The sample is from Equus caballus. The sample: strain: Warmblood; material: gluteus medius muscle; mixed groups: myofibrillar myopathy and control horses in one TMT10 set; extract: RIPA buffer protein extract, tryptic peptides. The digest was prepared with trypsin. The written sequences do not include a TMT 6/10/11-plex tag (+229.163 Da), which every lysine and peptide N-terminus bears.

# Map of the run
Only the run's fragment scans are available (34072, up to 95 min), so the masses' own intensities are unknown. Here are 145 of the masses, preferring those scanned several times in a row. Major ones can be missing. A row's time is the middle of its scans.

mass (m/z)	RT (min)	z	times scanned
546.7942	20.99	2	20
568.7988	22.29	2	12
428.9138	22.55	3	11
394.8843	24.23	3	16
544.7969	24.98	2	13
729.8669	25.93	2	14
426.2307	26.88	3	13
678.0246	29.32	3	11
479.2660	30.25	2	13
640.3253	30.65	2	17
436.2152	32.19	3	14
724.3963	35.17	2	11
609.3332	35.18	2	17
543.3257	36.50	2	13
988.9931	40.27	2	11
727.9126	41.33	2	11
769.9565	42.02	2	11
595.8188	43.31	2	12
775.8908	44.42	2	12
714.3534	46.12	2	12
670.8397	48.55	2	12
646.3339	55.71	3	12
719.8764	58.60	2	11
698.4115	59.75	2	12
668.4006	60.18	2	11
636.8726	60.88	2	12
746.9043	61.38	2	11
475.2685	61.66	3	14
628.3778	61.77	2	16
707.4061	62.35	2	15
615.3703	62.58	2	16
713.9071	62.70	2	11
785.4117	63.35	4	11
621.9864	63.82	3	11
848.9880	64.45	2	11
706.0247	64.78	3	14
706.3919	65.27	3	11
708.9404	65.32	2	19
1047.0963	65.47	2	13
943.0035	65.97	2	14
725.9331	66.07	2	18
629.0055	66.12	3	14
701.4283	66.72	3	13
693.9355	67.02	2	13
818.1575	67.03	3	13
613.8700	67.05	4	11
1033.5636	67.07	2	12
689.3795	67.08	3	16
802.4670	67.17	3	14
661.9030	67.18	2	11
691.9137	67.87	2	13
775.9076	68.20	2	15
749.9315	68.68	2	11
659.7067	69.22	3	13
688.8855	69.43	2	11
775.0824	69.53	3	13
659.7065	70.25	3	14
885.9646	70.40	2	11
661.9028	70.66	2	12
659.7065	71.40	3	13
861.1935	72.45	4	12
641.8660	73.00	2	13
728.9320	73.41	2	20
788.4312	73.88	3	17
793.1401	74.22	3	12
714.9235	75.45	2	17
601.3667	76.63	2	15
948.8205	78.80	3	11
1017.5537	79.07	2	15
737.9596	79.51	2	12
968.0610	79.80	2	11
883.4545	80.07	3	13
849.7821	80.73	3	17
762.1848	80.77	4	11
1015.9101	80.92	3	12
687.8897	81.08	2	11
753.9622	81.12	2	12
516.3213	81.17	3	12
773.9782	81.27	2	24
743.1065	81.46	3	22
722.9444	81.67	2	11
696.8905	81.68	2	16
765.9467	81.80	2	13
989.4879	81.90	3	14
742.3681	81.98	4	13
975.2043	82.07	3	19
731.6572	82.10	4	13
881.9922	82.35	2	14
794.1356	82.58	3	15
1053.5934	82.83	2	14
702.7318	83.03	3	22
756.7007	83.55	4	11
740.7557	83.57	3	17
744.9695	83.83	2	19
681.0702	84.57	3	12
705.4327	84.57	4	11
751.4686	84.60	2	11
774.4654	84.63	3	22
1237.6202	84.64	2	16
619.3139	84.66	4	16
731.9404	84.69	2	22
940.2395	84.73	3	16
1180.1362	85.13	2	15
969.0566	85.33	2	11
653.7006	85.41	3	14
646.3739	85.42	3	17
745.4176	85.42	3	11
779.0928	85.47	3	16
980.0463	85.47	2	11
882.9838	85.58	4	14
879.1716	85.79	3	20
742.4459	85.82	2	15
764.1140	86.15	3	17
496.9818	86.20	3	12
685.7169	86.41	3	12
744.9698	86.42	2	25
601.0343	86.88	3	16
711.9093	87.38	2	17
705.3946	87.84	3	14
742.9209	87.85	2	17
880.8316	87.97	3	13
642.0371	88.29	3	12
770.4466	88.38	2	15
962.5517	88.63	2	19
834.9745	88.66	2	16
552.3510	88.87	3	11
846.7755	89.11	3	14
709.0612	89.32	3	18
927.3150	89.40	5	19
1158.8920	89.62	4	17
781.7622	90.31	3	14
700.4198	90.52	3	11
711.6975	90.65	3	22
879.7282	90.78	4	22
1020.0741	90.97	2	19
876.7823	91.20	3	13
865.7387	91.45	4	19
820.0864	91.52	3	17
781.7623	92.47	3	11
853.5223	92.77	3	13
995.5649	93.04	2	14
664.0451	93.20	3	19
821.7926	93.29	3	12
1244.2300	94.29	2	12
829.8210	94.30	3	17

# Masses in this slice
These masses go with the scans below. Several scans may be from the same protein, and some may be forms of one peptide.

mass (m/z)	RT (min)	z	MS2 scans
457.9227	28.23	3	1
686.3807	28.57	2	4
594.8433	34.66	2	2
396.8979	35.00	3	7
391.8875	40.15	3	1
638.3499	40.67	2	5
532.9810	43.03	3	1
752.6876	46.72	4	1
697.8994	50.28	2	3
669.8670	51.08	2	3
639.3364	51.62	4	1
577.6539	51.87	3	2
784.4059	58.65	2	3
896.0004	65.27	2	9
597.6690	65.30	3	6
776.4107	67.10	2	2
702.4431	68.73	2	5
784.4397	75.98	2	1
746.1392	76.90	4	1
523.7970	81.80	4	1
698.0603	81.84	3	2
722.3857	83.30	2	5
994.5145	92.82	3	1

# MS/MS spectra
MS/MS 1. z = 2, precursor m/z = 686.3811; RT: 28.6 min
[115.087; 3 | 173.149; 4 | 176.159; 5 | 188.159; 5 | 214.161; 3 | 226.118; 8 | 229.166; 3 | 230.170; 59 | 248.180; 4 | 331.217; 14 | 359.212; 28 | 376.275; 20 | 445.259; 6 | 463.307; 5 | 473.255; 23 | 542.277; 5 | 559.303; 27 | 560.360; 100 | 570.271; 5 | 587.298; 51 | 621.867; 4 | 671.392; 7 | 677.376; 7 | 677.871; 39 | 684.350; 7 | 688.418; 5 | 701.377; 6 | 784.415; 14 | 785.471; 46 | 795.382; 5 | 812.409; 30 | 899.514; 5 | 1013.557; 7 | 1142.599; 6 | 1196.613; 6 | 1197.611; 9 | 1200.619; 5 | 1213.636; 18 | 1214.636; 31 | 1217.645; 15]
Ion assignments:
376.275	y(1) +K
463.307	y(2) +S
560.360	y(3) +P
688.418	y(4) +Q
785.471	y(5) +P
899.514	y(6) +N
1013.557	y(7) +N
359.212	b(1) +E
473.255	b(2) +N
587.298	b(3) +N
684.350	b(4) +P
812.409	b(5) +Q
671.392	y(4)-NH3
570.271	b(3)-NH3
795.382	b(5)-NH3
331.217	a(1)
445.259	a(2)
559.303	a(3)
784.415	a(5)
677.376	precursor-H2O++
677.871	precursor-NH3++
226.118	internal PQ
230.170	tag ion
Top candidate: ENNPQPSK
How sure: near certain

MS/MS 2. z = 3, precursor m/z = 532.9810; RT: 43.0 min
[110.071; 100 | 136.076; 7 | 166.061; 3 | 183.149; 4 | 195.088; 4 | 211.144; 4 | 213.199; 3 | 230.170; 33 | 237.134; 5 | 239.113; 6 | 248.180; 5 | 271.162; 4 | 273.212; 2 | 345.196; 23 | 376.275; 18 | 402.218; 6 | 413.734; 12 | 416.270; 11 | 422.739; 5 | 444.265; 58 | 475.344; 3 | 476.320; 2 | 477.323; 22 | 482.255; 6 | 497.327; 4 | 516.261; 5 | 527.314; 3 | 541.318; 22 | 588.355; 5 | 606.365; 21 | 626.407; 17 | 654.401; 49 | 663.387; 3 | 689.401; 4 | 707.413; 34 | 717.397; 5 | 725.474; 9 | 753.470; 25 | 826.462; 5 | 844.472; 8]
Ion assignments:
376.275	y(1) +K
477.323	y(2) +T
606.365	y(3) +E
707.413	y(4) +T
844.472	y(5) +H
422.739	y(5)++
345.196	b(1) +D
444.265	b(2) +V
541.318	b(3) +P
654.401	b(4) +I
753.470	b(5) +V
588.355	y(3)-H2O
689.401	y(4)-H2O
826.462	y(5)-H2O
413.734	y(5)-H2O++
416.270	a(2)
626.407	a(4)
725.474	a(5)
183.149	internal PI-CO
211.144	internal PI
237.134	internal VH
239.113	internal HT
110.071	H immonium
230.170	tag ion
Top candidate: DVPIVHTETK
How sure: near certain

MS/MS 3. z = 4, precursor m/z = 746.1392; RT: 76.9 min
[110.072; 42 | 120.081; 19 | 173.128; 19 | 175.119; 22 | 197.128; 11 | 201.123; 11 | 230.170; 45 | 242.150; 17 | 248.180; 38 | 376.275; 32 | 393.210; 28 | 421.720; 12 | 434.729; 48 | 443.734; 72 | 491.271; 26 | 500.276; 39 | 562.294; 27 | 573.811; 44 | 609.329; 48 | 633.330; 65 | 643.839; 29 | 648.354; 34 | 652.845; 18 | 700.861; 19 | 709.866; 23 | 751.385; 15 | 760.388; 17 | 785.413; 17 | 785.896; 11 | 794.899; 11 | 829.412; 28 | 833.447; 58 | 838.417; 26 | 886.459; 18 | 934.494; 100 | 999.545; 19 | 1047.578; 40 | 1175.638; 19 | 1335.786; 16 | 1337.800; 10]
Ion assignments:
175.119	y(1) +R
562.294	y(5)
633.330	y(6) +A
833.447	y(8) +SI
934.494	y(9) +T
1047.578	y(10) +I
1175.638	y(11) +Q
648.354	b(4)
785.413	b(5) +H
393.210	b(5)++
886.459	b(6) +T
443.734	b(6)++
999.545	b(7) +I
500.276	b(7)++
573.811	b(8)++ +F
609.329	b(9)++ +A
652.845	b(10)++ +S
709.866	b(11)++ +N
760.388	b(12)++ +T
434.729	b(6)-H2O++
491.271	b(7)-H2O++
643.839	b(10)-H2O++
700.861	b(11)-H2O++
751.385	b(12)-H2O++
794.899	b(13)-H2O++
838.417	b(14)-H2O++
173.128	internal SL-CO
201.123	internal SL
242.150	internal LQ
110.072	H immonium
120.081	F immonium
230.170	tag ion
Top candidate: FAAEHTIFASNTSSLQITSIANATTR
How sure: near certain

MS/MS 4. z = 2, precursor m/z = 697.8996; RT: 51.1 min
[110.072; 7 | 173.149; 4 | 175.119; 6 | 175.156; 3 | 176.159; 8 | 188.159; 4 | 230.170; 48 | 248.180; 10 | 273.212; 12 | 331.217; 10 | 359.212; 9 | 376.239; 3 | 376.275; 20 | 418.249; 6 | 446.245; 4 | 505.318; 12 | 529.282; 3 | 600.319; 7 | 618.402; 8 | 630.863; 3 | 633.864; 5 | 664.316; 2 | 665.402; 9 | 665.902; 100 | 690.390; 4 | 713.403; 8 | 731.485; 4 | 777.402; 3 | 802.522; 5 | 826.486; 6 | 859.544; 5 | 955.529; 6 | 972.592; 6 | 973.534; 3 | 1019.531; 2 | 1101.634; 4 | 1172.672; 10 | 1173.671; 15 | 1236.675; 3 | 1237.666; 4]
Ion assignments:
376.275	y(1) +K
505.318	y(2) +E
618.402	y(3) +L
731.485	y(4) +L
802.522	y(5) +A
359.212	b(1) +E
446.245	b(2) +S
664.316	b(4) +M[Oxidation]A
777.402	b(5) +L
1019.531	b(7) +LE
972.592	y(7)-CH4SO
529.282	b(3)-CH4SO
600.319	b(4)-CH4SO
713.403	b(5)-CH4SO
826.486	b(6)-CH4SO
955.529	b(7)-CH4SO
331.217	a(1)
418.249	a(2)
665.902	precursor-CH4SO++
230.170	tag ion
Top candidate: ESM[Oxidation]ALLEK
How sure: near certain

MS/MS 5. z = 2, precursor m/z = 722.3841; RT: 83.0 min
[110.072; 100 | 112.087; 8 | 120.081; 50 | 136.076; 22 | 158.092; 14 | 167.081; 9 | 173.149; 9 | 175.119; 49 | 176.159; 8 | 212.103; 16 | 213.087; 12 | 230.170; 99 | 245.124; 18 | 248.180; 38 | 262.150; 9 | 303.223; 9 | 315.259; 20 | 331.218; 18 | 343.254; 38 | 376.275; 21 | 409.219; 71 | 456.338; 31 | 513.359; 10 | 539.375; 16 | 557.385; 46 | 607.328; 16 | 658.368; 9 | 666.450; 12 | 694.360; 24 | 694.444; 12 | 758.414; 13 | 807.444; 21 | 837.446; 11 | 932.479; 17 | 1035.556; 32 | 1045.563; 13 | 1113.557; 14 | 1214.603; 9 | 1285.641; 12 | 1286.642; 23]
Ion assignments:
175.119	y(1) +R
262.150	y(2) +S
409.219	y(3) +F
837.446	y(7)
1113.557	y(9) +FE
331.218	b(1) +T
607.328	b(3) +FE
694.360	b(4) +S
807.444	b(5) +L
1035.556	b(7) +ID
158.092	y(1)-NH3
245.124	y(2)-NH3
303.223	a(1)
112.087	R-NH3 immonium
120.081	F immonium
230.170	tag ion
Top candidate: TFESLIDFSR
How sure: near certain

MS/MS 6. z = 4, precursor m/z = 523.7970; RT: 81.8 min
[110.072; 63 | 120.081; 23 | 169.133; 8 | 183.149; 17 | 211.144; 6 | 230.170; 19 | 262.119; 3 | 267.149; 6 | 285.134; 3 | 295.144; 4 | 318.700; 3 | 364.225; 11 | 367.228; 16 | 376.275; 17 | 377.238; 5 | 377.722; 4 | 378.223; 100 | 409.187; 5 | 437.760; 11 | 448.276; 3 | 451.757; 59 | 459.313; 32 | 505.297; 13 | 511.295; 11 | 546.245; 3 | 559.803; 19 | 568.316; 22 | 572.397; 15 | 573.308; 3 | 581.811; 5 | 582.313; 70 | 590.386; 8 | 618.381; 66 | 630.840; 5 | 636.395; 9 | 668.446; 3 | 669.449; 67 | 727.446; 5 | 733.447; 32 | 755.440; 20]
Ion assignments:
376.275	y(1) +K
636.395	y(3) +LM[Oxidation]
318.700	y(3)++
733.447	y(4) +P
367.228	y(4)++
377.238	b(1) +F
448.276	b(2) +A
505.297	b(3) +G
618.381	b(4) +L
755.440	b(5) +H
378.223	b(5)++
451.757	b(6)++ +F
582.313	b(8)++ +FN
630.840	b(9)++ +P
459.313	y(2)-CH4SO
572.397	y(3)-CH4SO
669.449	y(4)-CH4SO
573.308	b(8)-H2O++
590.386	a(4)
727.446	a(5)
183.149	internal PL-CO
211.144	internal PL
262.119	internal FN
267.149	internal FF-CO
285.134	internal HF
295.144	internal FF
409.187	internal FFN
546.245	internal HFFN
110.072	H immonium
120.081	F immonium
230.170	tag ion
Top candidate: FAGLHFFNPVPLM[Oxidation]K
How sure: near certain

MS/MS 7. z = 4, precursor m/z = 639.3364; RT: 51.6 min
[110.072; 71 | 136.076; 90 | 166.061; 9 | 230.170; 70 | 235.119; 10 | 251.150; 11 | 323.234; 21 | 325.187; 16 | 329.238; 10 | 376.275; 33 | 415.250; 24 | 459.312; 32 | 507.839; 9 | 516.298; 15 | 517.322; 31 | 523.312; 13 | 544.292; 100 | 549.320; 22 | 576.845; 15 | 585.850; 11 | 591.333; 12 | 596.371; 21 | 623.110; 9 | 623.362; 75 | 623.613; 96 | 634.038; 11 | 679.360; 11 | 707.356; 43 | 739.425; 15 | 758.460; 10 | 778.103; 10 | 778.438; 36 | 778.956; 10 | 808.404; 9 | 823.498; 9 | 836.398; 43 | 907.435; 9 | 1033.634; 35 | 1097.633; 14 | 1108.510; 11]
Ion assignments:
376.275	y(1) +K
523.312	y(2) +M[Oxidation]
1097.633	y(7)
549.320	y(7)++
415.250	b(2) +GQ
544.292	b(3) +E
707.356	b(4) +Y
836.398	b(5) +E
907.435	b(6) +A
1108.510	b(9) +GGS
459.312	y(2)-CH4SO
596.371	y(3)-CH4SO
823.498	y(5)-CH4SO
1033.634	y(7)-CH4SO
517.322	y(7)-CH4SO++
516.298	a(3)
679.360	a(4)
808.404	a(5)
235.119	internal HP
251.150	internal IH
325.187	internal PLN
110.072	H immonium
136.076	Y immonium
230.170	tag ion
Top candidate: GQEYEAGGSVIHPLNLHM[Oxidation]K
How sure: near certain

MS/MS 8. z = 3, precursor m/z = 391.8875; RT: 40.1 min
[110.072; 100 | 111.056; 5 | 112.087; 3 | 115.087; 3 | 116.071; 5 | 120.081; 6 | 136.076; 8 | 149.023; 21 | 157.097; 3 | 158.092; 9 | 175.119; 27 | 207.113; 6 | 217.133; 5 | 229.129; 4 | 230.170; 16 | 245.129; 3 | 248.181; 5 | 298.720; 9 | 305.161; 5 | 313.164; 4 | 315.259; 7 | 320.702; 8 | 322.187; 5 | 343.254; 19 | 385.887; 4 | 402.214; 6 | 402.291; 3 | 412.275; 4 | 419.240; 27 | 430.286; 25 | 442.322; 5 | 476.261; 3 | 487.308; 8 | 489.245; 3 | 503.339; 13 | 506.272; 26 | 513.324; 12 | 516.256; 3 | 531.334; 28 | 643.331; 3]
Ion assignments:
175.119	y(1) +R
322.187	y(2) +F
419.240	y(3) +P
506.272	y(4) +S
643.331	y(5) +H
343.254	b(1) +L
430.286	b(2) +S
531.334	b(3) +T
158.092	y(1)-NH3
305.161	y(2)-NH3
402.214	y(3)-NH3
489.245	y(4)-NH3
245.129	y(4)-NH3++
313.164	y(5)-H2O++
412.275	b(2)-H2O
513.324	b(3)-H2O
315.259	a(1)
402.291	a(2)
503.339	a(3)
385.887	precursor-H2O+++
110.072	H immonium
112.087	R-NH3 immonium
120.081	F immonium
230.170	tag ion
Top candidate: LSTHSPFR
How sure: near certain

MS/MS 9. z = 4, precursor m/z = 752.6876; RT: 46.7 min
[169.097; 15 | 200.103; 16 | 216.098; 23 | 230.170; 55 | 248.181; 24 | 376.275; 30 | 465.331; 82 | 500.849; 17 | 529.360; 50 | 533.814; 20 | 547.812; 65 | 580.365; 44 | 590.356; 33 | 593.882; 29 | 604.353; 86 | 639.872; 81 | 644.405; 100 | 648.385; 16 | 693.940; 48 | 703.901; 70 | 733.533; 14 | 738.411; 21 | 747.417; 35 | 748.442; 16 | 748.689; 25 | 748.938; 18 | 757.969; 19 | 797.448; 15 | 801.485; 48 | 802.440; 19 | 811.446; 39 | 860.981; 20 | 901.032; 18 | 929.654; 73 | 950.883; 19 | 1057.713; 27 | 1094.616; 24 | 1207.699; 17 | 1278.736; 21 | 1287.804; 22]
Ion assignments:
376.275	y(1) +K
733.533	y(2) +K
929.654	y(4) +PV
465.331	y(4)++
500.849	y(5)++ +A
1057.713	y(6) +G
529.360	y(6)++
593.882	y(7)++ +E
1287.804	y(8) +T
644.405	y(8)++
693.940	y(9)++ +V
757.969	y(10)++ +Q
801.485	y(11)++ +S
901.032	y(13)++ +AQ
1094.616	b(9)
547.812	b(9)++
1207.699	b(10) +I
604.353	b(10)++
1278.736	b(11) +A
639.872	b(11)++
703.901	b(12)++ +Q
747.417	b(13)++ +S
811.446	b(14)++ +Q
860.981	b(15)++ +V
738.411	b(13)-H2O++
802.440	b(14)-H2O++
748.442	precursor-NH3++++
169.097	internal AP
200.103	internal AQ
216.098	internal QS
230.170	tag ion
748.689	precursor-NH3++++ isotope
748.938	precursor-NH3++++ 2nd isotope
Top candidate: SPRPTSAPAIAQSQVTEGAPVKK
How sure: near certain

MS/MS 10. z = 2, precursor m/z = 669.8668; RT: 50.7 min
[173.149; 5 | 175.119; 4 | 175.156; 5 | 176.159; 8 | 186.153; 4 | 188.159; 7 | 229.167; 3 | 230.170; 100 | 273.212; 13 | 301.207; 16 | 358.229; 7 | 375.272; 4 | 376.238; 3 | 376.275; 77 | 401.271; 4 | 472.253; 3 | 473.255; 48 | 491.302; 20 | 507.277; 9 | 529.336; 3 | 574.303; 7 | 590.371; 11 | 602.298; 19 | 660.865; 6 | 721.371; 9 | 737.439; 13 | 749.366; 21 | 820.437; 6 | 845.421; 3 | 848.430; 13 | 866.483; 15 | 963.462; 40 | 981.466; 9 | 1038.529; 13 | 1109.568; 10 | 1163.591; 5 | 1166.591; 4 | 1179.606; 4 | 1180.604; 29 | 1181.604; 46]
Ion assignments:
376.275	y(1) +K
491.302	y(2) +D
590.371	y(3) +V
737.439	y(4) +F
866.483	y(5) +E
1038.529	y(7) +GD
301.207	b(1) +A
358.229	b(2) +G
473.255	b(3) +D
602.298	b(4) +E
749.366	b(5) +F
848.430	b(6) +V
963.462	b(7) +D
273.212	a(1)
574.303	a(4)
721.371	a(5)
820.437	a(6)
660.865	precursor-H2O++
230.170	tag ion
Top candidate: AGDEFVDK
How sure: near certain

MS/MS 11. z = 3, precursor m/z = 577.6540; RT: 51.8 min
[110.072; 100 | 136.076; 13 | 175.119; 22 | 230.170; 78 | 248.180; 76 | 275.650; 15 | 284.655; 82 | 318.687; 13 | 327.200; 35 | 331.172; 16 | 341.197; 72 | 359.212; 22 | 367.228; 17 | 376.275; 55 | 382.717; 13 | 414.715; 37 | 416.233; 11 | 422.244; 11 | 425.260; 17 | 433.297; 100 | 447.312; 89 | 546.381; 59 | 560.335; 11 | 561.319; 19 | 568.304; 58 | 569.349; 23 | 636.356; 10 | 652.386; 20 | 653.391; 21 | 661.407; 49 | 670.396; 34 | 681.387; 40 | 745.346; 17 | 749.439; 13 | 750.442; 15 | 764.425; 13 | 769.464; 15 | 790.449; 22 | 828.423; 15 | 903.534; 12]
Ion assignments:
376.275	y(1) +K
433.297	y(2) +G
546.381	y(3) +L
661.407	y(4) +D
790.449	y(5) +E
903.534	y(6) +L
367.228	b(1) +H
568.304	b(3) +SN
284.655	b(3)++
681.387	b(4) +L
341.197	b(4)++
828.423	b(5) +M[Oxidation]
414.715	b(5)++
275.650	b(3)-H2O++
764.425	b(5)-CH4SO
653.391	a(4)
110.072	H immonium
230.170	tag ion
Top candidate: HSNLM[Oxidation]LEDLGK
How sure: near certain

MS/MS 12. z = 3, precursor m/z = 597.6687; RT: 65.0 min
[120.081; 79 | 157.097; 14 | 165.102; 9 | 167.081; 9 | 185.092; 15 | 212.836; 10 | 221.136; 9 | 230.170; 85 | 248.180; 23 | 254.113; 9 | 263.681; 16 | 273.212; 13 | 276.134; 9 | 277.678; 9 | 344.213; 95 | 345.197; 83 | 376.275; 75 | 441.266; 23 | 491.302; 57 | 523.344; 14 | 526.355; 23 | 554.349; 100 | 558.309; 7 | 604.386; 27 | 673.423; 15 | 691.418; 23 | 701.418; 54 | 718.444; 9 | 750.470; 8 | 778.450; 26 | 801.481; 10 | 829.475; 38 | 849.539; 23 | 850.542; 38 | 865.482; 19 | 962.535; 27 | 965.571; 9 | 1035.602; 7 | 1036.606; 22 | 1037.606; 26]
Ion assignments:
376.275	y(1) +K
491.302	y(2) +D
604.386	y(3) +L
691.418	y(4) +S
778.450	y(5) +S
865.482	y(6) +S
962.535	y(7) +P
344.213	b(1) +N
441.266	b(2) +P
554.349	b(3) +L
701.418	b(4) +F
829.475	b(5) +Q
526.355	a(3)
673.423	a(4)
801.481	a(5)
157.097	internal PS-CO
167.081	internal PS-H2O
185.092	internal PS
276.134	internal FQ
120.081	F immonium
230.170	tag ion
Top candidate: NPLFQPSSSLDK
How sure: near certain

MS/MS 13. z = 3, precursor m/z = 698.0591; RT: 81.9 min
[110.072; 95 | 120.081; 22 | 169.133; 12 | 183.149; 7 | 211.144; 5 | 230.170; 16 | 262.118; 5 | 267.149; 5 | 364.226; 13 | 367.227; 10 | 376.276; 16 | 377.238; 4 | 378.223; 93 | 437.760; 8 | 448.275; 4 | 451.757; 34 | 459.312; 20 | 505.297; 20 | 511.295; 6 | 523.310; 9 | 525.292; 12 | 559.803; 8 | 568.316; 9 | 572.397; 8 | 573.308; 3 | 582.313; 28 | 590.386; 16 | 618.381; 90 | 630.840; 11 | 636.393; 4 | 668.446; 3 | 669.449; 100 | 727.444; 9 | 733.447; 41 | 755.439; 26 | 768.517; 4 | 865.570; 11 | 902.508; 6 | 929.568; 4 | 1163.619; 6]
The same neutral mass as scan 6, in a different charge state and at about the same time. Shared peaks include that scan's b(5)++, b(6)++, b(8)++, b(9)++, y(1), y(3), y(4) and y(4)++.
Ion assignments:
376.276	y(1) +K
523.310	y(2) +M[Oxidation]
636.393	y(3) +L
733.447	y(4) +P
367.227	y(4)++
929.568	y(6) +PV
377.238	b(1) +F
448.275	b(2) +A
505.297	b(3) +G
618.381	b(4) +L
755.439	b(5) +H
378.223	b(5)++
902.508	b(6) +F
451.757	b(6)++
525.292	b(7)++ +F
1163.619	b(8) +N
582.313	b(8)++
630.840	b(9)++ +P
459.312	y(2)-CH4SO
572.397	y(3)-CH4SO
669.449	y(4)-CH4SO
768.517	y(5)-CH4SO
865.570	y(6)-CH4SO
573.308	b(8)-H2O++
590.386	a(4)
727.444	a(5)
183.149	internal PL-CO
211.144	internal PL
262.118	internal FN
110.072	H immonium
120.081	F immonium
230.170	tag ion
Top candidate: FAGLHFFNPVPLM[Oxidation]K
How sure: near certain

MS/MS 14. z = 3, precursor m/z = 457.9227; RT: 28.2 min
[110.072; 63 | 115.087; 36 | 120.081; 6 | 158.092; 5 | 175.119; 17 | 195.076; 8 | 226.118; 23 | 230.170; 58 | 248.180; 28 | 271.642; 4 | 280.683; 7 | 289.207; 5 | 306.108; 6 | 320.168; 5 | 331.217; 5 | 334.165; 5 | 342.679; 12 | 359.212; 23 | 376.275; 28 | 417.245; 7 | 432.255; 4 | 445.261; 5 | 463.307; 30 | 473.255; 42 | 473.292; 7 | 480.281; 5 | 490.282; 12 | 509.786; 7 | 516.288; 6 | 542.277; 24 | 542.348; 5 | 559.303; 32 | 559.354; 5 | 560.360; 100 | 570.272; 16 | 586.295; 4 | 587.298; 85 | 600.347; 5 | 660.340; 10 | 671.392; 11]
The same neutral mass as scan 1, at another charge and at about the same time. Recurring here: that scan's b(1), b(2), b(3), y(1), y(2) and y(3).
Ion assignments:
376.275	y(1) +K
463.307	y(2) +S
560.360	y(3) +P
280.683	y(3)++
359.212	b(1) +E
473.255	b(2) +N
587.298	b(3) +N
542.348	y(3)-H2O
671.392	y(4)-NH3
570.272	b(3)-NH3
331.217	a(1)
445.261	a(2)
559.303	a(3)
226.118	internal PQ
230.170	tag ion
Top candidate: ENNPQPSK
How sure: near certain

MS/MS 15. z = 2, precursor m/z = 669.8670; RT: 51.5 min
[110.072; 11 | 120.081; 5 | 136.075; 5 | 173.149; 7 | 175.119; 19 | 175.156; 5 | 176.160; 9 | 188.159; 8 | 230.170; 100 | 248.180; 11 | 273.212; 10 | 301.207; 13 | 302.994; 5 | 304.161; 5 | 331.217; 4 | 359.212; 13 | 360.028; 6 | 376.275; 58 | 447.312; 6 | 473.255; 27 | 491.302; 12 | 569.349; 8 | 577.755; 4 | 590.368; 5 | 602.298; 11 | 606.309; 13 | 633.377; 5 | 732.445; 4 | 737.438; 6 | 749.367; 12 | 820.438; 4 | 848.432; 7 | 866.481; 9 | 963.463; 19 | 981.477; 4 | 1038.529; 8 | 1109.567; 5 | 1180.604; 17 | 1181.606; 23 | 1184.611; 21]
Same precursor as scan 10. The peaks in common include that scan's b(6), b(7), y(1), y(2), y(3), y(4), y(5) and y(7).
Ion assignments:
376.275	y(1) +K
491.302	y(2) +D
590.368	y(3) +V
737.438	y(4) +F
866.481	y(5) +E
1038.529	y(7) +GD
301.207	b(1) +A
473.255	b(3) +GD
602.298	b(4) +E
749.367	b(5) +F
848.432	b(6) +V
963.463	b(7) +D
273.212	a(1)
820.438	a(6)
120.081	F immonium
230.170	tag ion
Top candidate: AGDEFVDK
How sure: near certain

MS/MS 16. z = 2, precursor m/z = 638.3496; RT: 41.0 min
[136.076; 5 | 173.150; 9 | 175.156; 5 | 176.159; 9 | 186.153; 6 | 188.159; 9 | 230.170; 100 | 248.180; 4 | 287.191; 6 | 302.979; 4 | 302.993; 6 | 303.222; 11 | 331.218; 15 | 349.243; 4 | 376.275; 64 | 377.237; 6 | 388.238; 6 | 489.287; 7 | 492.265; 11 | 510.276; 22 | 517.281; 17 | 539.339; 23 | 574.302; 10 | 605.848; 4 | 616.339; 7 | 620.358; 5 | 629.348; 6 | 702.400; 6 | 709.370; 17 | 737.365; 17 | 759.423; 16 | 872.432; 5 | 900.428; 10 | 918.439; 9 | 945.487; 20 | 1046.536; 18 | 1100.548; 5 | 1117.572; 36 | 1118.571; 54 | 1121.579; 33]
Ion assignments:
376.275	y(1) +K
539.339	y(2) +Y
702.400	y(3) +Y
759.423	y(4) +G
945.487	y(6) +GE
331.218	b(1) +T
388.238	b(2) +G
517.281	b(3) +E
574.302	b(4) +G
737.365	b(5) +Y
900.428	b(6) +Y
303.222	a(1)
489.287	a(3)
709.370	a(5)
872.432	a(6)
629.348	precursor-H2O++
136.076	Y immonium
230.170	tag ion
Top candidate: TGEGYYK
How sure: near certain

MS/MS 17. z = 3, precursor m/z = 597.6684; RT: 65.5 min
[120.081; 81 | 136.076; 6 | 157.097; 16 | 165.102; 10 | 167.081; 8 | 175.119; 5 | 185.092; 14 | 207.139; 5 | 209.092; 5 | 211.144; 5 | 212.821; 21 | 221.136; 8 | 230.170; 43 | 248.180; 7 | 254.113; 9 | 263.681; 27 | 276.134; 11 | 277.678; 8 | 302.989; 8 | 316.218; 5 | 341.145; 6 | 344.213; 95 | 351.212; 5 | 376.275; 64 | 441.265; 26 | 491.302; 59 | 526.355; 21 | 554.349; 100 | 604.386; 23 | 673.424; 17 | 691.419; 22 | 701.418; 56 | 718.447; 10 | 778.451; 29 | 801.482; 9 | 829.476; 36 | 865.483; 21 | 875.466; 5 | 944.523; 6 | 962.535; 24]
The same precursor as scan 12. Recurring here: that scan's b(5), y(1), y(2), y(3), y(4), y(5), y(6) and y(7).
Ion assignments:
376.275	y(1) +K
491.302	y(2) +D
604.386	y(3) +L
691.419	y(4) +S
778.451	y(5) +S
865.483	y(6) +S
962.535	y(7) +P
344.213	b(1) +N
441.265	b(2) +P
554.349	b(3) +L
701.418	b(4) +F
829.476	b(5) +Q
944.523	y(7)-H2O
316.218	a(1)
526.355	a(3)
673.424	a(4)
801.482	a(5)
157.097	internal PS-CO
167.081	internal PS-H2O
185.092	internal PS
211.144	internal PL
276.134	internal FQ
120.081	F immonium
230.170	tag ion
Top candidate: NPLFQPSSSLDK
How sure: near certain

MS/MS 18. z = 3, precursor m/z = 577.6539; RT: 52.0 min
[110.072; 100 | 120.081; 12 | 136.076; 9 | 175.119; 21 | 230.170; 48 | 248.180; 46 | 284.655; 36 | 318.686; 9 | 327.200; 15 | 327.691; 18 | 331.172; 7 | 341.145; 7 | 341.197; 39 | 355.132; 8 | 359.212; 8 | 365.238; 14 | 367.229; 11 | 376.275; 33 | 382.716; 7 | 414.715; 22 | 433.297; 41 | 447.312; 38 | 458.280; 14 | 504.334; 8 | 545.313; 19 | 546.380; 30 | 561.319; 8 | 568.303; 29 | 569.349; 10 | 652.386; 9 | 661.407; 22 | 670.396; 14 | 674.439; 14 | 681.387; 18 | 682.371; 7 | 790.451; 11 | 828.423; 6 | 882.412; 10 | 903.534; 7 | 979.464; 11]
Same precursor as scan 11 and at about the same time. Shared peaks include that scan's b(5), b(5)++, y(1), y(2), y(3), y(4), y(5) and y(6).
Ion assignments:
376.275	y(1) +K
433.297	y(2) +G
546.380	y(3) +L
661.407	y(4) +D
790.451	y(5) +E
903.534	y(6) +L
367.229	b(1) +H
568.303	b(3) +SN
284.655	b(3)++
681.387	b(4) +L
341.197	b(4)++
828.423	b(5) +M[Oxidation]
414.715	b(5)++
110.072	H immonium
230.170	tag ion
Top candidate: HSNLM[Oxidation]LEDLGK
How sure: near certain
Another precursor seems to contribute: LDSHAPNEMLYGR, 3+, precursor 577.96. Ions: y(1) 175.119, b(2) 458.280, b(3) 545.313, b(4) 682.371, y(7) 882.412, y(8) 979.464

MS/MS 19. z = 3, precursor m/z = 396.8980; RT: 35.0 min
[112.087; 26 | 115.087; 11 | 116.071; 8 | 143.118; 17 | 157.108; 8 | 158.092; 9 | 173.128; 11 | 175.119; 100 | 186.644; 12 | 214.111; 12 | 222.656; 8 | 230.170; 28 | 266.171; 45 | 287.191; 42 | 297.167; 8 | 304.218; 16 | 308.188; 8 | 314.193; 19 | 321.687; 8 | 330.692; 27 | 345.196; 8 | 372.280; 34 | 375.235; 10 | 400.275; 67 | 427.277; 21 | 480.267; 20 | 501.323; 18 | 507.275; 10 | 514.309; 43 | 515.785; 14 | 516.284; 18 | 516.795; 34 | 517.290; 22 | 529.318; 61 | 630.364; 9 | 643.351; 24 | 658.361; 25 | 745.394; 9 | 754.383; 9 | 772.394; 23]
Ion assignments:
175.119	y(1) +R
222.656	y(3)++ +LR
266.171	y(4)++ +S
330.692	y(5)++ +E
287.191	b(1) +G
400.275	b(2) +I
529.318	b(3) +E
658.361	b(4) +E
745.394	b(5) +S
157.108	y(1)-H2O
158.092	y(1)-NH3
314.193	y(2)-NH3
427.277	y(3)-NH3
514.309	y(4)-NH3
643.351	y(5)-NH3
321.687	y(5)-H2O++
772.394	y(6)-NH3
372.280	a(2)
501.323	a(3)
630.364	a(4)
112.087	R-NH3 immonium
230.170	tag ion
Top candidate: GIEESLRR
How sure: near certain

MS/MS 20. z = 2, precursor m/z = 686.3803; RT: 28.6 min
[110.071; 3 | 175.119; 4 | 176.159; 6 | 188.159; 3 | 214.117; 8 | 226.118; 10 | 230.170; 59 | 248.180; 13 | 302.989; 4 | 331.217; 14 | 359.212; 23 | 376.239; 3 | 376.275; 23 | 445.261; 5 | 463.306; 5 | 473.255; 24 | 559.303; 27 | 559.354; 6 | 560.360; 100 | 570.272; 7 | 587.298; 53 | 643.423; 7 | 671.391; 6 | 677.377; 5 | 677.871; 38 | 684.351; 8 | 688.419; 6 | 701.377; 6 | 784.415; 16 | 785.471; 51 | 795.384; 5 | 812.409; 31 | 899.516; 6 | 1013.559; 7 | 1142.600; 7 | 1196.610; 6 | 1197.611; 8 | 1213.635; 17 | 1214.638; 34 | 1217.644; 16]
Same neutral mass as scan 14, at another charge and at about the same time. The peaks in common include scan 14's b(1), b(2), b(3), y(1), y(2) and y(3).
Ion assignments:
376.275	y(1) +K
463.306	y(2) +S
560.360	y(3) +P
688.419	y(4) +Q
785.471	y(5) +P
899.516	y(6) +N
1013.559	y(7) +N
359.212	b(1) +E
473.255	b(2) +N
587.298	b(3) +N
684.351	b(4) +P
812.409	b(5) +Q
671.391	y(4)-NH3
570.272	b(3)-NH3
795.384	b(5)-NH3
331.217	a(1)
445.261	a(2)
559.303	a(3)
784.415	a(5)
677.377	precursor-H2O++
677.871	precursor-NH3++
226.118	internal PQ
230.170	tag ion
Top candidate: ENNPQPSK
How sure: near certain

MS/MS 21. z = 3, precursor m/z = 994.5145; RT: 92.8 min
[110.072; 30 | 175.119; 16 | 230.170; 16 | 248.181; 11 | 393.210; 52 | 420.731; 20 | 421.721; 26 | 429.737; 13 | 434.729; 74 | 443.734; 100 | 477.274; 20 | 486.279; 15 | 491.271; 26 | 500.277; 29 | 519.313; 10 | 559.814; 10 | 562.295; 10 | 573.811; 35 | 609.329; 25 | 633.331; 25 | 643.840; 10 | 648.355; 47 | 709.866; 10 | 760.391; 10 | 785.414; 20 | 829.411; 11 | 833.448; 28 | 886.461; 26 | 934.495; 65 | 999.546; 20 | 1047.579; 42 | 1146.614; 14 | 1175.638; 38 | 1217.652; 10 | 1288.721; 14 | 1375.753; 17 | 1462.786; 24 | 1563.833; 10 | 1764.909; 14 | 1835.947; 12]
Same neutral mass as scan 3, at another charge, but 16 min later. Recurring here: scan 3's b(12)++, y(1), y(5), y(6), y(8), y(9), y(10) and y(11).
Ion assignments:
175.119	y(1) +R
562.295	y(5)
633.331	y(6) +A
833.448	y(8) +SI
934.495	y(9) +T
1047.579	y(10) +I
1175.638	y(11) +Q
1288.721	y(12) +L
1375.753	y(13) +S
1462.786	y(14) +S
1563.833	y(15) +T
1764.909	y(17) +SN
1835.947	y(18) +A
519.313	b(3) +FAA
648.355	b(4) +E
785.414	b(5) +H
393.210	b(5)++
886.461	b(6) +T
443.734	b(6)++
999.546	b(7) +I
500.277	b(7)++
1146.614	b(8) +F
573.811	b(8)++
1217.652	b(9) +A
609.329	b(9)++
709.866	b(11)++ +SN
760.391	b(12)++ +T
434.729	b(6)-H2O++
491.271	b(7)-H2O++
643.840	b(10)-H2O++
110.072	H immonium
230.170	tag ion
Top candidate: FAAEHTIFASNTSSLQITSIANATTR
How sure: near certain

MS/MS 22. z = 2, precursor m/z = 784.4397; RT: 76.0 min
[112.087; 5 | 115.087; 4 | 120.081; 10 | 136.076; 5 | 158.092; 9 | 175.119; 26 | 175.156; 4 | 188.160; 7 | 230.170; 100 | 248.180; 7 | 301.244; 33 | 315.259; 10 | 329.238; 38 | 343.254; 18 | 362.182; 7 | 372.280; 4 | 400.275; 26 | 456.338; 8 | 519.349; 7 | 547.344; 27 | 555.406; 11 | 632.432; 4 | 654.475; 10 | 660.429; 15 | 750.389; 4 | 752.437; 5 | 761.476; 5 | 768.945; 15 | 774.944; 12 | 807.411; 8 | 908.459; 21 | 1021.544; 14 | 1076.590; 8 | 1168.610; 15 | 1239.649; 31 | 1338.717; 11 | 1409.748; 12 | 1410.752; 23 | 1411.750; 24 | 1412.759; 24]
Ion assignments:
175.119	y(1) +R
750.389	y(8)
807.411	y(9) +G
908.459	y(10) +T
1021.544	y(11) +I
1168.610	y(12) +F
1239.649	y(13) +A
329.238	b(1) +V
400.275	b(2) +A
547.344	b(3) +F
660.429	b(4) +I
761.476	b(5) +T
1076.590	b(10)
158.092	y(1)-NH3
362.182	y(3)-NH3
301.244	a(1)
372.280	a(2)
519.349	a(3)
632.432	a(4)
112.087	R-NH3 immonium
120.081	F immonium
230.170	tag ion
Top candidate: VAFITGGGSGIGFR
How sure: near certain

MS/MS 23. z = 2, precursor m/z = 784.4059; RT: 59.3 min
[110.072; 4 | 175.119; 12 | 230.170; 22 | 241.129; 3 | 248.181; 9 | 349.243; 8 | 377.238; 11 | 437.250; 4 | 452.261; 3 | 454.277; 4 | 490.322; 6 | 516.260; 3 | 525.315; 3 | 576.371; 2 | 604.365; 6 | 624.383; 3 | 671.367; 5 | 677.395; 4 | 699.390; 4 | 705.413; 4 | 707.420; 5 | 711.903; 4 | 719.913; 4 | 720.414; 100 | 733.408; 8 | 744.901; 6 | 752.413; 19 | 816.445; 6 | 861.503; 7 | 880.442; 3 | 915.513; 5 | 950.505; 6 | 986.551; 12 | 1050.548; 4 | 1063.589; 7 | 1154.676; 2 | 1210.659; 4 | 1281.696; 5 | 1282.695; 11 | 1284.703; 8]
Ion assignments:
175.119	y(1) +R
377.238	b(1) +F
490.322	b(2) +L
604.365	b(3) +N
733.408	b(4) +E
880.442	b(5) +M[Oxidation]
1050.548	b(7) +VA
454.277	y(4)-CH4SO
525.315	y(5)-CH4SO
624.383	y(6)-CH4SO
816.445	b(5)-CH4SO
915.513	b(6)-CH4SO
986.551	b(7)-CH4SO
349.243	a(1)
576.371	a(3)
705.413	a(4)
752.413	precursor-CH4SO++
230.170	tag ion
Top candidate: FLNEM[Oxidation]VAPVM[Oxidation]R
How sure: near certain

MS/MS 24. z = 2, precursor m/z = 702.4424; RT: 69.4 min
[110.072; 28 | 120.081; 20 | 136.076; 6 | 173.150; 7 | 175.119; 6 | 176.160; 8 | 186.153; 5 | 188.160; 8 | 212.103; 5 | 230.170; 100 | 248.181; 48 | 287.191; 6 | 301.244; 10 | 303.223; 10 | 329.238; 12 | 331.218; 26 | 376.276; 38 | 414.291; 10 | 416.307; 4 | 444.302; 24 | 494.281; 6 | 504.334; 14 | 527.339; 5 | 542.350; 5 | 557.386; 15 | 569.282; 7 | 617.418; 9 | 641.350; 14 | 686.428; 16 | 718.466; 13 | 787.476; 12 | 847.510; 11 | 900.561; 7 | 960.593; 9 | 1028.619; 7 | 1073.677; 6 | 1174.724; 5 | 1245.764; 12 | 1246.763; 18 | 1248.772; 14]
Ion assignments:
376.276	y(1) +K
504.334	y(2) +Q
617.418	y(3) +L
718.466	y(4) +T
847.510	y(5) +E
960.593	y(6) +L
1073.677	y(7) +L
331.218	b(1) +T
444.302	b(2) +L
557.386	b(3) +L
686.428	b(4) +E
787.476	b(5) +T
900.561	b(6) +L
1028.619	b(7) +Q
303.223	a(1)
416.307	a(2)
230.170	tag ion
Top candidate: TLLETLQK
How sure: near certain

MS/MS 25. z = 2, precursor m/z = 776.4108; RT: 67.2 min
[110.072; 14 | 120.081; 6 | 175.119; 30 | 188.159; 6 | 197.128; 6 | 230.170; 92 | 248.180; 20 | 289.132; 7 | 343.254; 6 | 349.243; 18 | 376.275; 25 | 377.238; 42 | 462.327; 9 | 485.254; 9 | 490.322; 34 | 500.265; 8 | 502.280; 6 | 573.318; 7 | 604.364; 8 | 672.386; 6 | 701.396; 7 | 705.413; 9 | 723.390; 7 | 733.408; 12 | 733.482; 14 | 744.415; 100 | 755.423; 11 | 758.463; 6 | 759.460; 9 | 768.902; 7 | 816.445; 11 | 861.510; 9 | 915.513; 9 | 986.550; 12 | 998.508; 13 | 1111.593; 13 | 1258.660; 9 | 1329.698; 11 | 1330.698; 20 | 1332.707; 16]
Compared with scan 23, this peptide measures about 15.99 Da lighter. Recurring here: scan 23's b(1), b(2), b(3), b(4) and y(1).
Ion assignments:
175.119	y(1) +R
502.280	y(4) +PVM
573.318	y(5) +A
672.386	y(6) +V
377.238	b(1) +F
490.322	b(2) +L
604.364	b(3) +N
733.408	b(4) +E
289.132	y(2)-NH3
485.254	y(4)-NH3
755.423	y(7)-CH4SO
998.508	y(9)-CH4SO
1111.593	y(10)-CH4SO
816.445	b(5)-CH4SO
915.513	b(6)-CH4SO
986.550	b(7)-CH4SO
349.243	a(1)
462.327	a(2)
705.413	a(4)
744.415	precursor-CH4SO++
120.081	F immonium
230.170	tag ion
Top candidate: FLNEM[Oxidation]VAPVMR
How sure: near certain

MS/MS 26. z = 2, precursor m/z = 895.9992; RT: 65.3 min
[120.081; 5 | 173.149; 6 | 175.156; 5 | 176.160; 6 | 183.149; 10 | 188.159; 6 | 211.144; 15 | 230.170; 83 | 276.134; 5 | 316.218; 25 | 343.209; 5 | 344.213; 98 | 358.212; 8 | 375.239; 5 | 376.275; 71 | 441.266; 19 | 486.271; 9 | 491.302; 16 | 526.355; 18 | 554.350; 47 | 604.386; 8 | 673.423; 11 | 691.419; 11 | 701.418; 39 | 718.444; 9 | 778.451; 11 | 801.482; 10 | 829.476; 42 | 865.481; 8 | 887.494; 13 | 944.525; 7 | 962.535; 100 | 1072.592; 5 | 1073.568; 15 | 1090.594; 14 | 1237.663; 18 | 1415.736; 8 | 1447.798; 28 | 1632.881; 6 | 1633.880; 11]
Same neutral mass as scan 12, at another charge and at about the same time. The peaks in common include that scan's b(5), y(1), y(2), y(3), y(4), y(5), y(6) and y(7).
Ion assignments:
376.275	y(1) +K
491.302	y(2) +D
604.386	y(3) +L
691.419	y(4) +S
778.451	y(5) +S
865.481	y(6) +S
962.535	y(7) +P
1090.594	y(8) +Q
1237.663	y(9) +F
1447.798	y(11) +PL
344.213	b(1) +N
441.266	b(2) +P
554.350	b(3) +L
701.418	b(4) +F
829.476	b(5) +Q
1415.736	b(11)
944.525	y(7)-H2O
1072.592	y(8)-H2O
1073.568	y(8)-NH3
316.218	a(1)
526.355	a(3)
673.423	a(4)
801.482	a(5)
887.494	precursor-NH3++
183.149	internal PL-CO
211.144	internal PL
276.134	internal FQ
358.212	internal PLF
486.271	internal PLFQ
120.081	F immonium
230.170	tag ion
Top candidate: NPLFQPSSSLDK
How sure: near certain

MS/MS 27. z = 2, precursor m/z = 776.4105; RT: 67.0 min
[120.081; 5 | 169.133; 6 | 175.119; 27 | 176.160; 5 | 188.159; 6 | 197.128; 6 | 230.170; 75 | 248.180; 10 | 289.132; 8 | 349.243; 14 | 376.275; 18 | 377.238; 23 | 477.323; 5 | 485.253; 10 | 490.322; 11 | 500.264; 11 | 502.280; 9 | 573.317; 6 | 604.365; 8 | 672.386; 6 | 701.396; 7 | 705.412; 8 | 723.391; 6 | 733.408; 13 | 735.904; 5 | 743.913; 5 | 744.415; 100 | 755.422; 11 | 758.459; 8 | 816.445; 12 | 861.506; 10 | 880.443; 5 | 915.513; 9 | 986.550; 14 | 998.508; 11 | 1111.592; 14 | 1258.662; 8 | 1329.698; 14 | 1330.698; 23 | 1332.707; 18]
The same precursor as scan 25 and at about the same time. The peaks in common include that scan's b(1), b(2), b(3), b(4), y(1), y(4), y(5) and y(6).
Ion assignments:
175.119	y(1) +R
502.280	y(4) +PVM
573.317	y(5) +A
672.386	y(6) +V
377.238	b(1) +F
490.322	b(2) +L
604.365	b(3) +N
733.408	b(4) +E
880.443	b(5) +M[Oxidation]
289.132	y(2)-NH3
485.253	y(4)-NH3
755.422	y(7)-CH4SO
998.508	y(9)-CH4SO
1111.592	y(10)-CH4SO
816.445	b(5)-CH4SO
915.513	b(6)-CH4SO
986.550	b(7)-CH4SO
349.243	a(1)
705.412	a(4)
744.415	precursor-CH4SO++
120.081	F immonium
230.170	tag ion
Top candidate: FLNEM[Oxidation]VAPVMR
How sure: near certain

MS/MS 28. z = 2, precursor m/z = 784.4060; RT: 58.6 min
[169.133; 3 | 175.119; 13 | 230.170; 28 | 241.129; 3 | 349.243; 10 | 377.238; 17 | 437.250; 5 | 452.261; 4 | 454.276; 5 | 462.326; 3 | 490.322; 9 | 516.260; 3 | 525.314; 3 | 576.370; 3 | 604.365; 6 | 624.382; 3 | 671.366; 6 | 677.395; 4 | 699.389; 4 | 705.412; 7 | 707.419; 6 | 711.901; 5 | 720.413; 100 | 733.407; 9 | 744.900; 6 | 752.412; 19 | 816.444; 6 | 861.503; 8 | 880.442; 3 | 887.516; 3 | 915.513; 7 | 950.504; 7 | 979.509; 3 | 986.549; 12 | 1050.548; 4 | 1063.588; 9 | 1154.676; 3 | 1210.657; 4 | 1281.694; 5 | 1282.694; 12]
Same precursor as scan 23. Shared peaks include that scan's b(1), b(2), b(3), b(4), b(5), b(7) and y(1).
Ion assignments:
175.119	y(1) +R
377.238	b(1) +F
490.322	b(2) +L
604.365	b(3) +N
733.407	b(4) +E
880.442	b(5) +M[Oxidation]
979.509	b(6) +V
1050.548	b(7) +A
454.276	y(4)-CH4SO
525.314	y(5)-CH4SO
624.382	y(6)-CH4SO
816.444	b(5)-CH4SO
915.513	b(6)-CH4SO
986.549	b(7)-CH4SO
349.243	a(1)
462.326	a(2)
576.370	a(3)
705.412	a(4)
752.412	precursor-CH4SO++
230.170	tag ion
Top candidate: FLNEM[Oxidation]VAPVM[Oxidation]R
How sure: near certain

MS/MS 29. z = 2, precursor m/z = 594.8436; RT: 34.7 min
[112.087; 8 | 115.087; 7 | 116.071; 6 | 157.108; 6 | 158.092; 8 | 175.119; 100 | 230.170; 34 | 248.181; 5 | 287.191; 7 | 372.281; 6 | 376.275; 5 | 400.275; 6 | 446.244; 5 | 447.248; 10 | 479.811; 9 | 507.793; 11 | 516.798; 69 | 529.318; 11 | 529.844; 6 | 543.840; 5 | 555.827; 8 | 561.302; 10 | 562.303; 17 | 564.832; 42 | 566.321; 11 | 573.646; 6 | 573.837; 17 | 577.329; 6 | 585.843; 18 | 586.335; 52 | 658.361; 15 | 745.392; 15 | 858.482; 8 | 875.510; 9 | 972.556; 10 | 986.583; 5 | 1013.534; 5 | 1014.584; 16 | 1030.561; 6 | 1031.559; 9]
Same neutral mass as scan 19, in a different charge state and at about the same time. Shared peaks include scan 19's b(1), b(2), b(3), b(4), b(5) and y(1).
Ion assignments:
175.119	y(1) +R
287.191	b(1) +G
400.275	b(2) +I
529.318	b(3) +E
658.361	b(4) +E
745.392	b(5) +S
858.482	b(6) +L
1014.584	b(7) +R
507.793	b(7)++
157.108	y(1)-H2O
158.092	y(1)-NH3
372.281	a(2)
986.583	a(7)
585.843	precursor-H2O++
586.335	precursor-NH3++
112.087	R-NH3 immonium
230.170	tag ion
Top candidate: GIEESLRR
How sure: near certain

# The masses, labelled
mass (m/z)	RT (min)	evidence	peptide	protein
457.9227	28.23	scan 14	ENNPQPSK	PCYOX1
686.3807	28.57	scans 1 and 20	ENNPQPSK	PCYOX1
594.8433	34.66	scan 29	GIEESLRR	HADH
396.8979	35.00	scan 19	GIEESLRR	HADH
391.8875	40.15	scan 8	LSTHSPFR	EPB41
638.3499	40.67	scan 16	TGEGYYK	HADH
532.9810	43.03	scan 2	DVPIVHTETK	EPB41
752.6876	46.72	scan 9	SPRPTSAPAIAQSQVTEGAPVKK	EPB41
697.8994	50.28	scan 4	ESM[Oxidation]ALLEK	CAB39
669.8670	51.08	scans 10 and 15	AGDEFVDK	HADH
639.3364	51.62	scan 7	GQEYEAGGSVIHPLNLHM[Oxidation]K	PCYOX1
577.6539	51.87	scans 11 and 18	HSNLM[Oxidation]LEDLGK	EPB41
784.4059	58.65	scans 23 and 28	FLNEM[Oxidation]VAPVM[Oxidation]R	PCYOX1
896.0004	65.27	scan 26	NPLFQPSSSLDK	HADH
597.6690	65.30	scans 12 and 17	NPLFQPSSSLDK	HADH
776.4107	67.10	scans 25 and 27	FLNEM[Oxidation]VAPVMR	PCYOX1
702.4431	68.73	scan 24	TLLETLQK	PCYOX1
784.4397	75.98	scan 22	VAFITGGGSGIGFR	DECR2
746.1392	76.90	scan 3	FAAEHTIFASNTSSLQITSIANATTR	HADH
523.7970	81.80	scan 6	FAGLHFFNPVPLM[Oxidation]K	HADH
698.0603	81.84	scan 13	FAGLHFFNPVPLM[Oxidation]K	HADH
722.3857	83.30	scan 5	TFESLIDFSR	HADH
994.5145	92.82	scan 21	FAAEHTIFASNTSSLQITSIANATTR	HADH

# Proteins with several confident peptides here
- Scans 1, 7, 14, 20, 23, 24, 25, 27 and 28: 4 peptides of Prenylcysteine oxidase 1 (PCYOX1, F6TMF6). These scans cover residues 82-100, 198-205, 212-222 and 389-396 of its 502 residues.
- Scans 2, 8, 9, 11 and 18: 4 peptides of Protein 4.1 (EPB41, A0A3Q2HSH6). These scans cover residues 556-578, 660-670, 705-712 and 751-760 of its 861 residues.
- Scans 3, 5, 6, 10, 12, 13, 15, 16, 17, 19, 21, 26 and 29: 7 peptides of Hydroxyacyl-coenzyme A dehydrogenase, mitochondrial (HADH, A0A9L0SG04). These scans cover residues 49-56, 68-75, 117-142, 146-159, 173-182, 264-275 and 286-292 of its 294 residues.